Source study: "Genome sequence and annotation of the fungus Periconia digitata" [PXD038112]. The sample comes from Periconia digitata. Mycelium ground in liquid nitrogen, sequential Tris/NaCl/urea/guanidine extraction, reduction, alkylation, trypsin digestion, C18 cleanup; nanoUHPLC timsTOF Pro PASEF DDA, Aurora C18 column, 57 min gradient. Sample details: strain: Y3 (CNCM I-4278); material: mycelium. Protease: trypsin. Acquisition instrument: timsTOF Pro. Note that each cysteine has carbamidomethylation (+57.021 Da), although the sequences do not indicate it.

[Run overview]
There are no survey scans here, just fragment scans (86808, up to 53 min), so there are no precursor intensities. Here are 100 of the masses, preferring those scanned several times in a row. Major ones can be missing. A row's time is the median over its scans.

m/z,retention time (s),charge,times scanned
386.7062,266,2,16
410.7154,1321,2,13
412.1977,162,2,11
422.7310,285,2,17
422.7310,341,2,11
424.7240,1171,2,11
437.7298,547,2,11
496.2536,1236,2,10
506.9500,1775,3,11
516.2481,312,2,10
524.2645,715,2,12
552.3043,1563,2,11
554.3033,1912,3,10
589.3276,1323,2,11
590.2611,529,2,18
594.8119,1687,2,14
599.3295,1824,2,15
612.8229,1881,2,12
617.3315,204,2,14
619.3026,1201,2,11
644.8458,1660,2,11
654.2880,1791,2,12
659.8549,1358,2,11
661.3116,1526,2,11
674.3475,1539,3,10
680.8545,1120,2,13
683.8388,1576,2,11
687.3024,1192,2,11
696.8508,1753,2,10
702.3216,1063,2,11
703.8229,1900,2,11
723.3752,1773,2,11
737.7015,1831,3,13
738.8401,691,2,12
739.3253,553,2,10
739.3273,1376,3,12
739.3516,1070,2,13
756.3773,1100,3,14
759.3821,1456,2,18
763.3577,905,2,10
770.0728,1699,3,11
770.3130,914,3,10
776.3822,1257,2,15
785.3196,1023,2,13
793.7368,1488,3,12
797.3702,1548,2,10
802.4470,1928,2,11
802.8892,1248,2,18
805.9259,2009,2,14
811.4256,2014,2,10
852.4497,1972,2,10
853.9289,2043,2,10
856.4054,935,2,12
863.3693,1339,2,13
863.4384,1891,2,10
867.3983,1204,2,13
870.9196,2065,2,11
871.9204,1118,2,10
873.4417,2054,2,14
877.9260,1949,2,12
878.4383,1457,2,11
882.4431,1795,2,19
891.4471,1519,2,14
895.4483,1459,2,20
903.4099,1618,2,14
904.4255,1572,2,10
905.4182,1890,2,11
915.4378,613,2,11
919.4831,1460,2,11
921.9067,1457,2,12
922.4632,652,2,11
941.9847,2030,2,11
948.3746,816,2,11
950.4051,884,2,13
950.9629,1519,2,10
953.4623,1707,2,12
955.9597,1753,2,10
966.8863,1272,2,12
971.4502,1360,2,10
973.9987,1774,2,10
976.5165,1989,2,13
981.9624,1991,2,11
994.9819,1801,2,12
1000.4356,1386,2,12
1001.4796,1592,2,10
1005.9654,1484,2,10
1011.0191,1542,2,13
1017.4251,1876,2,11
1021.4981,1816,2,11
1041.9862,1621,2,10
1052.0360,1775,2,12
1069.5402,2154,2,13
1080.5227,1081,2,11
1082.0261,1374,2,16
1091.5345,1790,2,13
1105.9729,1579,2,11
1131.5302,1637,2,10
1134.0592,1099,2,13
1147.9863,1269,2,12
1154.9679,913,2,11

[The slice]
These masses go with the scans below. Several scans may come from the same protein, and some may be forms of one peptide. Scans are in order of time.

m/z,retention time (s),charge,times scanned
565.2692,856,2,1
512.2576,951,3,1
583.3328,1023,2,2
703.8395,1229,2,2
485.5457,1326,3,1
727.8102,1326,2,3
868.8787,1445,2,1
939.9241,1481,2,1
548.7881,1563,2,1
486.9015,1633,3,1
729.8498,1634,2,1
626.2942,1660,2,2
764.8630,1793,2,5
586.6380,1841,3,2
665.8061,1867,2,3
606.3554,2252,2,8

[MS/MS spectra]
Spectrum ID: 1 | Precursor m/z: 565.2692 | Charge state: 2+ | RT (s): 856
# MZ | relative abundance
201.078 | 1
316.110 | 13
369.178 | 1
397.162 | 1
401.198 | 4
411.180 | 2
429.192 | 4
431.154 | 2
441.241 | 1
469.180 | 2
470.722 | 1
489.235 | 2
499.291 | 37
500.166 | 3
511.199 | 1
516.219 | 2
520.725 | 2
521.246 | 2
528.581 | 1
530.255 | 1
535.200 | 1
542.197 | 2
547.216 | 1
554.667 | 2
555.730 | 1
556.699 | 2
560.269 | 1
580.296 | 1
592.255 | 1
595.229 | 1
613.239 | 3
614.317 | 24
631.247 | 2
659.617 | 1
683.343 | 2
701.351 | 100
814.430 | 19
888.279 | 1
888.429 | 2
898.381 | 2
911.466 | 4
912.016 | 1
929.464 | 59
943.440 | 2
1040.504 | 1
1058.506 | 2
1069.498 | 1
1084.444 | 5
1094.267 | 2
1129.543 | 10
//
Top hit: AEDISDPVQR - confident
Peak annotations: {"701.351": "y6", "929.464": "y8", "499.291": "y4", "614.317": "y5", "814.430": "y7", "316.110": "b3", "429.192": "b4", "401.198": "a4", "613.239": "b6-H2O", "1058.506": "y9", "631.247": "b6", "516.219": "b5", "411.180": "b4-H2O", "683.343": "y6-H2O"}

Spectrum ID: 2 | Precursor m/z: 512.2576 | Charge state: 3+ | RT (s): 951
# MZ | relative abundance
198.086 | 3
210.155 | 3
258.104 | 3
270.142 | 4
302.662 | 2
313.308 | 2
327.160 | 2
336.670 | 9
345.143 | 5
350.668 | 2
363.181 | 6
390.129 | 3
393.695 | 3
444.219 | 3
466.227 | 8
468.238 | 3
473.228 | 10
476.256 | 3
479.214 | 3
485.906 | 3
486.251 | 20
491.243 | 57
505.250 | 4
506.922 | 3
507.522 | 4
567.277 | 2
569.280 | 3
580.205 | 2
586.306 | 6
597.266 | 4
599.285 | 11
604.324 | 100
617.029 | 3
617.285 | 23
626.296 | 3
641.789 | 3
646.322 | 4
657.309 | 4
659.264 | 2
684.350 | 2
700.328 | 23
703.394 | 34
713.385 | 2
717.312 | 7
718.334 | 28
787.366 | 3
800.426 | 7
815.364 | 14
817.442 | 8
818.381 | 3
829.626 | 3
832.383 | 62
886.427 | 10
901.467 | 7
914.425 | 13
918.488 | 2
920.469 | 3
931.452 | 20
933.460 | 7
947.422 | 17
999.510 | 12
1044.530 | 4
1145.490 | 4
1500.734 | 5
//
Top hit: KVEEMTNVIQESK - confident
Peak annotations: {"604.324": "y5", "832.383": "b7", "491.243": "y4", "703.394": "y6", "718.334": "b6", "617.285": "b5", "700.328": "b6-H2O", "931.452": "b8", "486.251": "b4", "815.364": "b7-NH3", "914.425": "b8-NH3", "599.285": "b5-H2O", "473.228": "y4-H2O", "466.227": "b8^2", "817.442": "y7", "901.467": "y8-NH3", "800.426": "y7-NH3", "586.306": "y5-H2O", "363.181": "y3", "1044.530": "b9", "468.238": "b4-H2O", "390.129": "int(EEM)", "210.155": "b2-H2O", "258.104": "int(QE)", "350.668": "b6-H2O^2", "918.488": "y8", "302.662": "y5^2"}

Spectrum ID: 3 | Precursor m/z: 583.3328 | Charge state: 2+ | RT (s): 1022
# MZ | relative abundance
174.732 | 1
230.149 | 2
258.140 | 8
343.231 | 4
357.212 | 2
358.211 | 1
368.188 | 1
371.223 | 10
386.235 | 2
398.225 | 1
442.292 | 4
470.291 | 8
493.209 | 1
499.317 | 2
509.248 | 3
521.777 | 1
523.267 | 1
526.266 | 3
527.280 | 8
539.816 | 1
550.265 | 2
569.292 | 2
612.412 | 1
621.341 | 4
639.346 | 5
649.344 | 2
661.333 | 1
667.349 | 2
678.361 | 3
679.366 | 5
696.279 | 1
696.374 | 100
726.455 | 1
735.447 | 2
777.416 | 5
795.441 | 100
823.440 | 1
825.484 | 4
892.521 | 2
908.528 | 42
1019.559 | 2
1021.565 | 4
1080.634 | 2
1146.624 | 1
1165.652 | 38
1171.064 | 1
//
Top hit: SGIIVGLNAGHK - confident
Peak annotations: {"795.441": "y8", "696.374": "y7", "908.528": "y9", "1165.652": "p", "371.223": "b4", "258.140": "b3", "470.291": "b5", "639.346": "y6", "343.231": "a4", "825.484": "b9", "526.266": "y5", "509.248": "y5-NH3", "1019.559": "b11", "230.149": "a3", "539.816": "y11^2", "398.225": "y8^2"}

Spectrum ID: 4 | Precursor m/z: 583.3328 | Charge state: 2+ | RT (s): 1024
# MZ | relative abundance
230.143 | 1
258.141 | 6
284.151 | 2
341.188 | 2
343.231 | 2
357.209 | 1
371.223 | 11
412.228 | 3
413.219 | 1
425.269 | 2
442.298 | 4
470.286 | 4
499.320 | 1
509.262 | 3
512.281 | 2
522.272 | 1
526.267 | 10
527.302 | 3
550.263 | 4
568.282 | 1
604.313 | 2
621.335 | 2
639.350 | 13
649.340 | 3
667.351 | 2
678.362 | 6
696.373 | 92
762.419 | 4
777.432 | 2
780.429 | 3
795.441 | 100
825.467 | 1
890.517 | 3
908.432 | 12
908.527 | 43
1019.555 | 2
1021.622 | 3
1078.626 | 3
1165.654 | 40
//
The same precursor as scan 3 and at about the same time. The peaks in common include scan 3's b5, b9, b11, y5, y6, y7, y8 and y9.
Top hit: SGIIVGLNAGHK - confident
Peak annotations: {"795.441": "y8", "696.373": "y7", "908.527": "y9", "1165.654": "p", "639.350": "y6", "371.223": "b4", "526.267": "y5", "258.141": "b3", "442.298": "a5", "470.286": "b5", "1021.622": "y10", "412.228": "y4", "1078.626": "y11", "343.231": "a4", "341.188": "y3", "1019.555": "b11", "825.467": "b9"}

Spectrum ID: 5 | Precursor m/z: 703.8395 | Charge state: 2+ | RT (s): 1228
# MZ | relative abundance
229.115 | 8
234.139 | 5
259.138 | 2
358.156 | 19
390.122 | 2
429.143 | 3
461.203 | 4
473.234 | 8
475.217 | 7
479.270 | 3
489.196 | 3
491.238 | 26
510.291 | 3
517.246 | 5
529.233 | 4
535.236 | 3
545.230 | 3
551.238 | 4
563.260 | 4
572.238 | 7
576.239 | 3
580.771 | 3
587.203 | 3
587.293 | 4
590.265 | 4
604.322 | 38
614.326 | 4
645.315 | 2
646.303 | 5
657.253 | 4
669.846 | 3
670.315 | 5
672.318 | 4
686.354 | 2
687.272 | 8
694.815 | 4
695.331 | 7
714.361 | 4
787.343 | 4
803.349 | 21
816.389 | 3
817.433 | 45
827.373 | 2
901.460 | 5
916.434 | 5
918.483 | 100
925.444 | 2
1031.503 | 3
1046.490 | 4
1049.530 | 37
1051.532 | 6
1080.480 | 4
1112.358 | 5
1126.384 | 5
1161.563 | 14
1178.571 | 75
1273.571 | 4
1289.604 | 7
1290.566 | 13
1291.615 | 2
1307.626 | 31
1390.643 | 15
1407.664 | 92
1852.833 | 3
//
Relative to scan 2, the neutral mass is about 128.09 Da lighter. Recurring here: scan 2's y4, y5, y7 and y8. Moved by the same mass: that scan's b4 to 358.156 (b3 here), b5 to 489.196 (b4 here), b8 to 803.349 (b7 here), b9 to 916.434 (b8 here).
Top hit: VEEMTNVIQESK - confident
Peak annotations: {"918.483": "y8", "1178.571": "y10", "817.433": "y7", "604.322": "y5", "1049.530": "y9", "491.238": "y4", "803.349": "b7", "358.156": "b3", "1290.566": "y11-NH3", "687.272": "b6-NH3", "229.115": "b2", "473.234": "y4-H2O", "695.331": "p-NH3^2", "1289.604": "y11-H2O", "572.238": "b5-H2O", "916.434": "b8", "901.460": "y8-NH3", "234.139": "y2", "587.293": "y5-NH3", "461.203": "a4", "580.771": "y10-H2O^2", "489.196": "b4", "1031.503": "y9-H2O", "686.354": "y6-NH3"}

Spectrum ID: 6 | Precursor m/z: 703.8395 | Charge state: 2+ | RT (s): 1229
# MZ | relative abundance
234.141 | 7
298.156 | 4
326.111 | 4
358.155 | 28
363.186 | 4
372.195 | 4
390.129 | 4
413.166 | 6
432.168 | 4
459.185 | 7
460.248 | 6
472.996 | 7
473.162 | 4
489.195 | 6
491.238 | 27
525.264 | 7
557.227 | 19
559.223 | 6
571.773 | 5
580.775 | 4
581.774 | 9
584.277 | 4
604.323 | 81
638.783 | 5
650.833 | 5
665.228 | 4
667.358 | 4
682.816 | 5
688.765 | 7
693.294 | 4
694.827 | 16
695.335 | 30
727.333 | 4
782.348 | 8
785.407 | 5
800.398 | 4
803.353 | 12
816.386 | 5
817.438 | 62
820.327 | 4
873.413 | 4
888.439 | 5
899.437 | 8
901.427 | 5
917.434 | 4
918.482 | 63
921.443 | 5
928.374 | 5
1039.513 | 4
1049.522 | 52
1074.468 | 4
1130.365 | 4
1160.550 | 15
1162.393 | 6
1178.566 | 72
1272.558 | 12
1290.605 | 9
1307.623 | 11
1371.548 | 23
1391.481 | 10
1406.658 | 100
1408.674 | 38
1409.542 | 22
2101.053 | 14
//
Same precursor as scan 5 and at about the same time. Shared peaks include that scan's b7, y2, y4, y5, y7, y8, y9 and y10.
Top hit: VEEMTNVIQESK - confident
Peak annotations: {"604.323": "y5", "1178.566": "y10", "918.482": "y8", "817.438": "y7", "1049.522": "y9", "695.335": "p-NH3^2", "358.155": "b3", "491.238": "y4", "694.827": "p-H2O^2", "1160.550": "y10-H2O", "803.353": "b7", "1307.623": "y11", "1290.605": "y11-NH3", "234.141": "y2", "525.264": "y9^2", "489.195": "b4", "390.129": "int(EEM)", "580.775": "y10-H2O^2", "363.186": "y3", "800.398": "y7-NH3"}

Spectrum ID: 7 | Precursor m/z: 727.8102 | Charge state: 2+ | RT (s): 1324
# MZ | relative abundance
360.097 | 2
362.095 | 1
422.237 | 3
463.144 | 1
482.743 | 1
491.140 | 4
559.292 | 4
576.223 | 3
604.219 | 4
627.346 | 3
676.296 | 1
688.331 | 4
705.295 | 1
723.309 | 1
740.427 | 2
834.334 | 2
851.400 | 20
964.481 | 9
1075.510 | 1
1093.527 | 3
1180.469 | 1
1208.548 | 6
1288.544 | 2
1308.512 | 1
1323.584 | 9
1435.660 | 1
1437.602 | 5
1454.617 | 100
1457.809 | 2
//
Top hit: MDDEIYEHFQK - confident
Peak annotations: {"1454.617": "p", "851.400": "y6", "1323.584": "y10", "964.481": "y7", "1208.548": "y9", "688.331": "y5", "491.140": "b4", "604.219": "b5", "559.292": "y4", "422.237": "y3", "1093.527": "y8", "463.144": "a4", "1308.512": "b10", "1180.469": "b9", "362.095": "b3", "482.743": "y7^2", "1075.510": "y8-H2O"}

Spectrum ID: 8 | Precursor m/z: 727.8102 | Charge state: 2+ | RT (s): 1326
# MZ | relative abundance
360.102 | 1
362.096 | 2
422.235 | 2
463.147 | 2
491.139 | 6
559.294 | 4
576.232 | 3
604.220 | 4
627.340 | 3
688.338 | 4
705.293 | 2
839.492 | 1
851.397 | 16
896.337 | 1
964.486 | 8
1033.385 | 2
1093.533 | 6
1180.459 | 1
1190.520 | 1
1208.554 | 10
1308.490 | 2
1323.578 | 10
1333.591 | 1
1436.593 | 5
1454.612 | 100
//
Same precursor as scan 7 and at about the same time. Recurring here: scan 7's y3, y4, y5, y6, y7, y8, y9 and y10.
Top hit: MDDEIYEHFQK - confident
Peak annotations: {"1454.612": "p", "851.397": "y6", "1323.578": "y10", "1208.554": "y9", "964.486": "y7", "1093.533": "y8", "491.139": "b4", "688.338": "y5", "604.220": "b5", "559.294": "y4", "576.232": "a5", "362.096": "b3", "1033.385": "b8", "463.147": "a4", "422.235": "y3", "1308.490": "b10", "1180.459": "b9", "360.102": "int(DDE)", "1190.520": "y9-H2O", "896.337": "b7"}

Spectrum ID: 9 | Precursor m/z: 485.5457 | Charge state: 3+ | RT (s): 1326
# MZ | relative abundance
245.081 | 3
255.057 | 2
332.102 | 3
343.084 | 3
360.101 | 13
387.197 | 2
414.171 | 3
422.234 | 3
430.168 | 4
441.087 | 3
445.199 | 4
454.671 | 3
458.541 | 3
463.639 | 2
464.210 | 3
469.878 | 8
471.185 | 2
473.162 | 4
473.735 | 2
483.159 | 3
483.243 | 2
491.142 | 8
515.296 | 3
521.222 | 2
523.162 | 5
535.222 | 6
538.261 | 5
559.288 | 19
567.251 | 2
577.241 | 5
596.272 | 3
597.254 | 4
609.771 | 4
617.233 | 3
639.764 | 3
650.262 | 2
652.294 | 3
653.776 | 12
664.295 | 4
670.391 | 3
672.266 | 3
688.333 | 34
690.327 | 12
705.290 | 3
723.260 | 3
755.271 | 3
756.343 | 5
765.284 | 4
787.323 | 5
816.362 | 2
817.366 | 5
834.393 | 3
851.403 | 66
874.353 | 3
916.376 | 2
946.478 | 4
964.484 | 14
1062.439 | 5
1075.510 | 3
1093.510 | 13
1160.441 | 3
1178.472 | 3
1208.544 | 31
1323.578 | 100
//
The same neutral mass as scan 7, in a different charge state and at about the same time. Shared peaks include that scan's y3, y4, y5, y6, y7, y8, y9 and y10.
Top hit: MDDEIYEHFQK - confident
Peak annotations: {"1323.578": "y10", "851.403": "y6", "688.333": "y5", "1208.544": "y9", "559.288": "y4", "964.484": "y7", "360.101": "int(DDE)", "1093.510": "y8", "653.776": "y10-NH3^2", "491.142": "b4", "538.261": "y8-H2O^2", "430.168": "int(YEH)", "946.478": "y7-H2O", "422.234": "y3", "414.171": "int(EHF)", "834.393": "y6-NH3", "1075.510": "y8-H2O", "596.272": "y9-NH3^2", "521.222": "int(DEIY)", "473.735": "y7-H2O^2"}

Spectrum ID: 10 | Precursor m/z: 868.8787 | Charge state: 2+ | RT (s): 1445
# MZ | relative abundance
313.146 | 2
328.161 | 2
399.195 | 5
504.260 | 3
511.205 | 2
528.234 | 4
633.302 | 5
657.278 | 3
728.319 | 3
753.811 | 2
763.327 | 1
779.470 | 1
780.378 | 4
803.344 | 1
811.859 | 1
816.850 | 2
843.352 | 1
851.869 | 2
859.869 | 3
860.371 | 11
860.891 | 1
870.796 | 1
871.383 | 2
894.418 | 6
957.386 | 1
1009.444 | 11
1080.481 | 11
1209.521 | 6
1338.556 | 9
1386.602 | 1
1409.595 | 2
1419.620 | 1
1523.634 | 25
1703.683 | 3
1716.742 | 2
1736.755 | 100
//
Top hit: NVNAEEADNFEDIEK - confident
Peak annotations: {"1736.755": "p", "1523.634": "y13", "1080.481": "y9", "860.371": "p-NH3^2", "1009.444": "y8", "1338.556": "y11", "1209.521": "y10", "894.418": "y7", "399.195": "b4", "633.302": "y5", "528.234": "b5", "780.378": "y6", "657.278": "b6", "859.869": "p-H2O^2", "504.260": "y4", "728.319": "b7", "328.161": "b3", "1409.595": "y12", "753.811": "y13-NH3^2", "511.205": "b5-NH3", "803.344": "y14-NH3^2", "811.859": "y14^2", "843.352": "b8", "957.386": "b9"}

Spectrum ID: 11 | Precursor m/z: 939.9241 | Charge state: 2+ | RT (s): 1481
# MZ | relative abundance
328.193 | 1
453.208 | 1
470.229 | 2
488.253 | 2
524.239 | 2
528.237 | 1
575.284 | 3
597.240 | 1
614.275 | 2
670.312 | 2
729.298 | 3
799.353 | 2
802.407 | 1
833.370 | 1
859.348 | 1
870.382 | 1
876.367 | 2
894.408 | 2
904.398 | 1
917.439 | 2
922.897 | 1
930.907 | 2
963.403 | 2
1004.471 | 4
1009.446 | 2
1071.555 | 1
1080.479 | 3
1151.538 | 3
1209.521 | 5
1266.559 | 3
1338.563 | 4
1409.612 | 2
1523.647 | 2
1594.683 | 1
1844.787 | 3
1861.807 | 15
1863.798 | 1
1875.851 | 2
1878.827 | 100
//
Relative to scan 10, this peptide measures about 142.09 Da heavier. Shared peaks include that scan's y7, y8, y9, y10, y11, y12 and y13. Moved by the same mass: that scan's b5 to 670.312 (b7 here), b6 to 799.353 (b8 here).
Top hit: AANVNAEEADNFEDIEK - confident
Peak annotations: {"1878.827": "p", "1209.521": "y10", "1338.563": "y11", "1080.479": "y9", "1523.647": "y13", "1009.446": "y8", "930.907": "p-H2O^2", "670.312": "b7", "894.408": "y7", "524.239": "b6-NH3", "799.353": "b8", "470.229": "b5", "1409.612": "y12", "904.398": "y16^2", "870.382": "b9", "453.208": "b5-NH3"}

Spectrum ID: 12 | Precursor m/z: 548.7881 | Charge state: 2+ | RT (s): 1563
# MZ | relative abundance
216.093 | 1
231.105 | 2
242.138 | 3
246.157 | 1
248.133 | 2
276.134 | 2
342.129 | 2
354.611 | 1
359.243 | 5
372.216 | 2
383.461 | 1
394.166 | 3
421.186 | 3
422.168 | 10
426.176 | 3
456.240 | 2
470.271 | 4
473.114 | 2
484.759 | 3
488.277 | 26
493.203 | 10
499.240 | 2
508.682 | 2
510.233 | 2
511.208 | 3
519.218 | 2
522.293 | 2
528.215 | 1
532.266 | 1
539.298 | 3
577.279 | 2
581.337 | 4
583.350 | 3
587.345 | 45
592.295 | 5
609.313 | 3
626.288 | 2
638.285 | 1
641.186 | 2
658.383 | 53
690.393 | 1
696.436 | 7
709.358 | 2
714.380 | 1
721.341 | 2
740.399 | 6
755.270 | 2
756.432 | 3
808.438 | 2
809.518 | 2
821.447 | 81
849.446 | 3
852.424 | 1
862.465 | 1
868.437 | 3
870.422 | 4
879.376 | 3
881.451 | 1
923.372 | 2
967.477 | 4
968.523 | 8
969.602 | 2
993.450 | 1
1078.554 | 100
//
Top hit: QFYAVEIAR - confident
Peak annotations: {"821.447": "y7", "658.383": "y6", "587.345": "y5", "488.277": "y4", "422.168": "b3-NH3", "493.203": "b4-NH3", "968.523": "y8", "359.243": "y3", "470.271": "y4-H2O", "484.759": "y8^2", "421.186": "b3-H2O", "609.313": "b5", "510.233": "b4", "276.134": "b2", "246.157": "y2"}

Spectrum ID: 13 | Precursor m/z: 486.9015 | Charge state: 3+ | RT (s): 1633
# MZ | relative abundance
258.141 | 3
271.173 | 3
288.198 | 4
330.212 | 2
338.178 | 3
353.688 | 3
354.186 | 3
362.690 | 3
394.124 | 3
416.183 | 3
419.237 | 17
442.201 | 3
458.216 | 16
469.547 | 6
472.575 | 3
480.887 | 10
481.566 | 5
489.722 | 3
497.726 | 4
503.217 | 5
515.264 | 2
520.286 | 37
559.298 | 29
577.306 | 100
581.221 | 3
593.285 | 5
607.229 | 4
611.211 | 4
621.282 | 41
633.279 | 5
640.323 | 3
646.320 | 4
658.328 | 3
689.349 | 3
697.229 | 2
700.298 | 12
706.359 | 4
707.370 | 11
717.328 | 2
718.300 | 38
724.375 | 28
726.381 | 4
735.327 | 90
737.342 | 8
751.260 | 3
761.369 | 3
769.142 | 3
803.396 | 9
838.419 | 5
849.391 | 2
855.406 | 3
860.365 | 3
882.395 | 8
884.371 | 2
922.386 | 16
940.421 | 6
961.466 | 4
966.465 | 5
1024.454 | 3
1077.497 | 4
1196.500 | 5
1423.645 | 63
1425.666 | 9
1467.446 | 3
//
Top hit: KVDDYNFGTMLR - confident
Peak annotations: {"577.306": "y5", "735.327": "b6", "621.282": "b5", "718.300": "b6-NH3", "520.286": "y4", "559.298": "y5-H2O", "724.375": "y6", "419.237": "y3", "922.386": "b8-NH3", "458.216": "b4", "882.395": "b7", "838.419": "y7", "593.285": "a5", "706.359": "y6-H2O", "288.198": "y2", "271.173": "y2-NH3", "354.186": "y6-NH3^2", "362.690": "y6^2", "353.688": "y6-H2O^2", "717.328": "b6-H2O"}

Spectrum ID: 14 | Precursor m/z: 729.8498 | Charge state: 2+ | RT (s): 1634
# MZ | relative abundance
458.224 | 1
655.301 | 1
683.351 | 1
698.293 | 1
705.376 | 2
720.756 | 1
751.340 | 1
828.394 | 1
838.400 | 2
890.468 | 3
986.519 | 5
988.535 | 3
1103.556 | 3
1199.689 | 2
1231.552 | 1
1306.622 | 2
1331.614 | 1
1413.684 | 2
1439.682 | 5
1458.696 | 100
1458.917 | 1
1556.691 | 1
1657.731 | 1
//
Top hit: KVDDYNFGTMLR - tentative
Peak annotations: {"1458.696": "p", "458.224": "b4", "1231.552": "y10"}

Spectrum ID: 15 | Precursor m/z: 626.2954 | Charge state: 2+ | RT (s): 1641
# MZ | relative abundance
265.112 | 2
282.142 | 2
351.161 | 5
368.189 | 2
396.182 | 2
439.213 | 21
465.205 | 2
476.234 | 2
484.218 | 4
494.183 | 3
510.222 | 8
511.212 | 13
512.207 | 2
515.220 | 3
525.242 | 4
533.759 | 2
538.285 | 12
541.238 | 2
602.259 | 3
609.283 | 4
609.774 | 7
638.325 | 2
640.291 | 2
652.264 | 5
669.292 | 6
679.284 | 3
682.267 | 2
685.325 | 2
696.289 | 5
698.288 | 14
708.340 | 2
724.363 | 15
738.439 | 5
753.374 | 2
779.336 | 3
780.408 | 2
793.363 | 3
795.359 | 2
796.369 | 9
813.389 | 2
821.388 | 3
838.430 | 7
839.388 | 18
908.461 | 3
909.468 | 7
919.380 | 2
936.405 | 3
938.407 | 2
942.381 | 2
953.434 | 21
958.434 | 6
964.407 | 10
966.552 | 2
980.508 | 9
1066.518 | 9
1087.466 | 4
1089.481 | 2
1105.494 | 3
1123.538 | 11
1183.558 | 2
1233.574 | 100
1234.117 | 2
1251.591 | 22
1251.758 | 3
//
Top hit: QGLNDWVYEK - confident
Peak annotations: {"1251.591": "p", "953.434": "y7", "439.213": "y3", "839.388": "y6", "724.363": "y5", "511.212": "b5-NH3", "538.285": "y4", "1123.538": "y9", "796.369": "b7-NH3", "1066.518": "y8", "510.222": "b5-H2O", "958.434": "b8-H2O", "1087.466": "b9-H2O", "525.242": "y8-NH3^2", "936.405": "y7-NH3", "515.220": "int(NDWV)", "821.388": "y6-H2O", "1105.494": "b9", "396.182": "b4-NH3", "813.389": "b7", "282.142": "b3-NH3", "533.759": "y8^2"}

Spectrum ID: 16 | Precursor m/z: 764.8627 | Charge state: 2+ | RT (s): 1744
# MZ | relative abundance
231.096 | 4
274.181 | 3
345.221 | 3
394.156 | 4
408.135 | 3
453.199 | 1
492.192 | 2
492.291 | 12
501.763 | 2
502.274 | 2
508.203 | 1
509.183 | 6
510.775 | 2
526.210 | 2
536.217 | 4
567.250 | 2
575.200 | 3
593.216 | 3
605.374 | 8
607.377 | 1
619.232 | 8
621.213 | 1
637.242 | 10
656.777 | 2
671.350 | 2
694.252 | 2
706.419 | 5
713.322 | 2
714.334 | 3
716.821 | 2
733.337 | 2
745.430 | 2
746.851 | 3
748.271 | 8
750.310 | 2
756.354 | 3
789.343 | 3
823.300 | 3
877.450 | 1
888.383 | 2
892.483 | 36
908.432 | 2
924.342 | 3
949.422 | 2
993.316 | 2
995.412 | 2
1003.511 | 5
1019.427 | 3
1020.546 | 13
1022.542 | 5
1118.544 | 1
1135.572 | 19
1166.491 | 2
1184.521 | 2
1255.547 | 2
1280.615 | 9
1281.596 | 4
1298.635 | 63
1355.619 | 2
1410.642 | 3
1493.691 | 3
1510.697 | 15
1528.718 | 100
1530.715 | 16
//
Top hit: TEYDQEGTIFAVR - confident
Peak annotations: {"1528.718": "p", "1298.635": "y11", "892.483": "y8", "1135.572": "y10", "1020.546": "y9", "492.291": "y4", "637.242": "b5", "1280.615": "y11-H2O", "605.374": "y5", "748.271": "b6-H2O", "619.232": "b5-H2O", "509.183": "b4", "1003.511": "y9-NH3", "706.419": "y6", "1281.596": "y11-NH3", "231.096": "b2", "394.156": "b3", "756.354": "p-NH3^2", "714.334": "y12^2", "345.221": "y3", "408.135": "int(EYD)", "1019.427": "b9-H2O", "1410.642": "y12-NH3", "924.342": "b8", "274.181": "y2", "823.300": "b7", "510.775": "y9^2", "502.274": "y9-NH3^2", "1166.491": "b10-H2O", "745.430": "y7-H2O", "1184.521": "b10", "501.763": "y9-H2O^2", "1255.547": "b11", "1118.544": "y10-NH3"}

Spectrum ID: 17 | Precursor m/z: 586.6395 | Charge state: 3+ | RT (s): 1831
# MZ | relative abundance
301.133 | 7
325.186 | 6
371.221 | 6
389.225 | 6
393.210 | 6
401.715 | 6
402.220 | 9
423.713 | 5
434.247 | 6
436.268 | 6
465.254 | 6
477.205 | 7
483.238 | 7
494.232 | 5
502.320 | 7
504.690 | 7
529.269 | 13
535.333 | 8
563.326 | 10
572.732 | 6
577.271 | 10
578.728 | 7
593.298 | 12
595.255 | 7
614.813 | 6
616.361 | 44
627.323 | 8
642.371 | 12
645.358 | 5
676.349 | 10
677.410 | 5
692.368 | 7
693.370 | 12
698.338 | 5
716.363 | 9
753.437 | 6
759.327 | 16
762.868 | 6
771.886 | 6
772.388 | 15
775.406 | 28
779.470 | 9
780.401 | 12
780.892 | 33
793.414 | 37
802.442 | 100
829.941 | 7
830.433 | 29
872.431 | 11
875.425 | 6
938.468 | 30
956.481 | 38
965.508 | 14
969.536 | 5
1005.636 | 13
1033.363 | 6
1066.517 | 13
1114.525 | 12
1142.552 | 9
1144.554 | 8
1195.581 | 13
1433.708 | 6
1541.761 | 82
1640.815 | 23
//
Top hit: VVQHVETYWNILEK - confident
Peak annotations: {"802.442": "y6", "1541.761": "y12-H2O", "616.361": "y5", "956.481": "b8", "793.414": "b7", "938.468": "b8-H2O", "775.406": "b7-H2O", "1640.815": "y13-H2O", "965.508": "y7", "1195.581": "y9", "780.401": "y12^2", "563.326": "b5", "577.271": "int(YWNI)", "716.363": "y11^2", "1142.552": "b9", "535.333": "a5", "502.320": "y4", "692.368": "b6", "771.886": "y12-NH3^2", "393.210": "y6-NH3^2", "371.221": "y3-H2O", "494.232": "int(QHVE)"}

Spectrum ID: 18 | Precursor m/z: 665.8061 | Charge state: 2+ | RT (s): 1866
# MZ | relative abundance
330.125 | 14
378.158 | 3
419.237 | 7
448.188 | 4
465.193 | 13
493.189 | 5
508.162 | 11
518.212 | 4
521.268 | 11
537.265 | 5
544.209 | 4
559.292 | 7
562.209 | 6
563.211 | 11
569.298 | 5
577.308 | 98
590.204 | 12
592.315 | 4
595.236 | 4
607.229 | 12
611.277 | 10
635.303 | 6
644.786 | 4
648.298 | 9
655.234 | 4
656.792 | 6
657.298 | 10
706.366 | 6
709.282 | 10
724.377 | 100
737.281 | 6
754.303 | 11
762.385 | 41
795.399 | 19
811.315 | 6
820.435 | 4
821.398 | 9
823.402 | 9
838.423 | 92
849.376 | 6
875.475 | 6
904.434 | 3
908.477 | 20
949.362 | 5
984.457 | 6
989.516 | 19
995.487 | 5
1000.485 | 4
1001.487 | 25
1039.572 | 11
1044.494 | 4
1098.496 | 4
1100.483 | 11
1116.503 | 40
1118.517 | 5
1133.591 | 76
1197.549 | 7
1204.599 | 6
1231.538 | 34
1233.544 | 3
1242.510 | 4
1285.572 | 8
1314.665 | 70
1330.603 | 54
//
Compared with scan 13, the neutral mass is about 128.09 Da lighter. Recurring here: that scan's y3, y5, y6 and y7. Moved by the same mass: scan 13's b4 to 330.125 (b3 here), b5 to 493.189 (b4 here), b6 to 607.229 (b5 here), b7 to 754.303 (b6 here).
Top hit: VDDYNFGTMLR - confident
Peak annotations: {"724.377": "y6", "577.308": "y5", "838.423": "y7", "1330.603": "p", "1116.503": "y9", "1231.538": "y10", "1001.487": "y8", "330.125": "b3", "465.193": "a4", "590.204": "b5-NH3", "607.229": "b5", "754.303": "b6", "508.162": "int(DDYN)", "657.298": "p-NH3^2", "821.398": "y7-NH3", "419.237": "y3", "559.292": "y5-H2O", "737.281": "b6-NH3", "706.366": "y6-H2O", "811.315": "b7", "656.792": "p-H2O^2", "984.457": "y8-NH3", "493.189": "b4", "1098.496": "y9-H2O"}
Probably mixed in: AGNVNLPQWGFK (2+, m/z 665.84): b6 569.298, y6 762.385, y7 875.475, y8 989.516

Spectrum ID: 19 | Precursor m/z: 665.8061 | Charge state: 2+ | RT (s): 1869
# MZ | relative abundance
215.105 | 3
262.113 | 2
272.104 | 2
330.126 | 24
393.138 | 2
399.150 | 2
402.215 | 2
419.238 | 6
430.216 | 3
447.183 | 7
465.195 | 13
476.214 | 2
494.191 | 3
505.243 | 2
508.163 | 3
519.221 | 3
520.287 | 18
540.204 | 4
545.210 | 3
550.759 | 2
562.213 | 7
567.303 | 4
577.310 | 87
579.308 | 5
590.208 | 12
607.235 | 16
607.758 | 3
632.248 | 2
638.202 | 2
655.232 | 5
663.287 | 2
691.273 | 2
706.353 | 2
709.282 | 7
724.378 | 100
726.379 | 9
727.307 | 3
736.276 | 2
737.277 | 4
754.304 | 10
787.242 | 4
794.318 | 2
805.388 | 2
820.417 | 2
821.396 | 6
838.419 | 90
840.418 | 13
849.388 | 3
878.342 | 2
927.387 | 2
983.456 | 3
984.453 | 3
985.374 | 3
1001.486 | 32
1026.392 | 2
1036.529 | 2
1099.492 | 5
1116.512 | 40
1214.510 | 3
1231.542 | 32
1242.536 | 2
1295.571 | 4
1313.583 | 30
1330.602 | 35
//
The same precursor as scan 18 and at about the same time. Recurring here: that scan's b6, y3, y5, y6, y7, y8, y9 and y10.
Top hit: VDDYNFGTMLR - confident
Peak annotations: {"724.378": "y6", "838.419": "y7", "577.310": "y5", "1116.512": "y9", "1330.602": "p", "1231.542": "y10", "1001.486": "y8", "330.126": "b3", "520.287": "y4", "607.235": "b5", "590.208": "b5-NH3", "754.304": "b6", "821.396": "y7-NH3", "419.238": "y3", "1099.492": "y9-NH3", "737.277": "b6-NH3", "540.204": "int(DYNF)", "508.163": "int(DDYN)", "984.453": "y8-NH3", "1214.510": "y10-NH3", "215.105": "b2", "607.758": "y10-NH3^2", "393.138": "int(DYN)", "402.215": "y3-NH3", "820.417": "y7-H2O", "1026.392": "b9-NH3"}

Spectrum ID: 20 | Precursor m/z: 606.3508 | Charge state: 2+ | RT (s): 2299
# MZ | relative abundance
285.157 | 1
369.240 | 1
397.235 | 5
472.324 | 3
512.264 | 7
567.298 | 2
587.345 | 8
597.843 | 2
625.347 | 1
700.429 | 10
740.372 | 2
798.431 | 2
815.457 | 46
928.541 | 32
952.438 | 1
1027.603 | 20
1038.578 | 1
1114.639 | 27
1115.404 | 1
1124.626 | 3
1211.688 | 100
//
Top hit: PSVIDIDALLR - confident
Peak annotations: {"1211.688": "p", "815.457": "y7", "928.541": "y8", "1114.639": "y10", "1027.603": "y9", "700.429": "y6", "587.345": "y5", "512.264": "b5", "397.235": "b4", "472.324": "y4", "740.372": "b7", "798.431": "y7-NH3", "597.843": "p-NH3^2", "625.347": "b6"}

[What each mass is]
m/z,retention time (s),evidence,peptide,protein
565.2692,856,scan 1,AEDISDPVQR,Uncharacterized protein (A0A9W4U3N7)
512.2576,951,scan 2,KVEEMTNVIQESK,60S ribosomal protein L36 (A0A9W4XWV0)
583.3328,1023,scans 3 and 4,SGIIVGLNAGHK,60S ribosomal protein L36 (A0A9W4XWV0)
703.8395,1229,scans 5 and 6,VEEMTNVIQESK,60S ribosomal protein L36 (A0A9W4XWV0)
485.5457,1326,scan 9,MDDEIYEHFQK,Protein PBDC1 homolog (A0A9W4UJL7)
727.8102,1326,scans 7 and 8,MDDEIYEHFQK,Protein PBDC1 homolog (A0A9W4UJL7)
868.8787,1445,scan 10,NVNAEEADNFEDIEK,Protein PBDC1 homolog (A0A9W4UJL7)
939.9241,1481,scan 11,AANVNAEEADNFEDIEK,Protein PBDC1 homolog (A0A9W4UJL7)
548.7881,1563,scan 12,QFYAVEIAR,Protein PBDC1 homolog (A0A9W4UJL7)
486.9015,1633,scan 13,KVDDYNFGTMLR,Protein PBDC1 homolog (A0A9W4UJL7)
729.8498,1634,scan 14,KVDDYNFGTMLR (uncertain),"Protein PBDC1 homolog (A0A9W4UJL7), if the peptide is right"
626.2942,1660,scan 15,QGLNDWVYEK,Protein PBDC1 homolog (A0A9W4UJL7)
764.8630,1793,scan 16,TEYDQEGTIFAVR,Protein PBDC1 homolog (A0A9W4UJL7)
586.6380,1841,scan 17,VVQHVETYWNILEK,Protein PBDC1 homolog (A0A9W4UJL7)
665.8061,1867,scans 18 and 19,VDDYNFGTMLR,Protein PBDC1 homolog (A0A9W4UJL7)
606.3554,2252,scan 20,PSVIDIDALLR,Uncharacterized protein (A0A9W4U3N7)

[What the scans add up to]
- Scans 1 and 20: 2 peptides of Uncharacterized protein (PDIGIT_LOCUS593, A0A9W4U3N7). These scans cover residues 553-563 and 565-574 of its 781 residues.
- Scans 2, 3, 4, 5 and 6: 3 peptides of 60S ribosomal protein L36 (PDIGIT_LOCUS14648, A0A9W4XWV0). These scans cover residues 60-71 and 141-153 of its 158 residues.
- Scans 7, 8, 9, 10, 11, 12, 13, 15, 16, 17, 18 and 19: 9 peptides of Protein PBDC1 homolog (PDIGIT_LOCUS9176, A0A9W4UJL7). These scans cover residues 7-23, 29-42, 53-63, 98-109, 114-126, 128-136 and 139-148 of its 154 residues. Scan 14 may belong here too.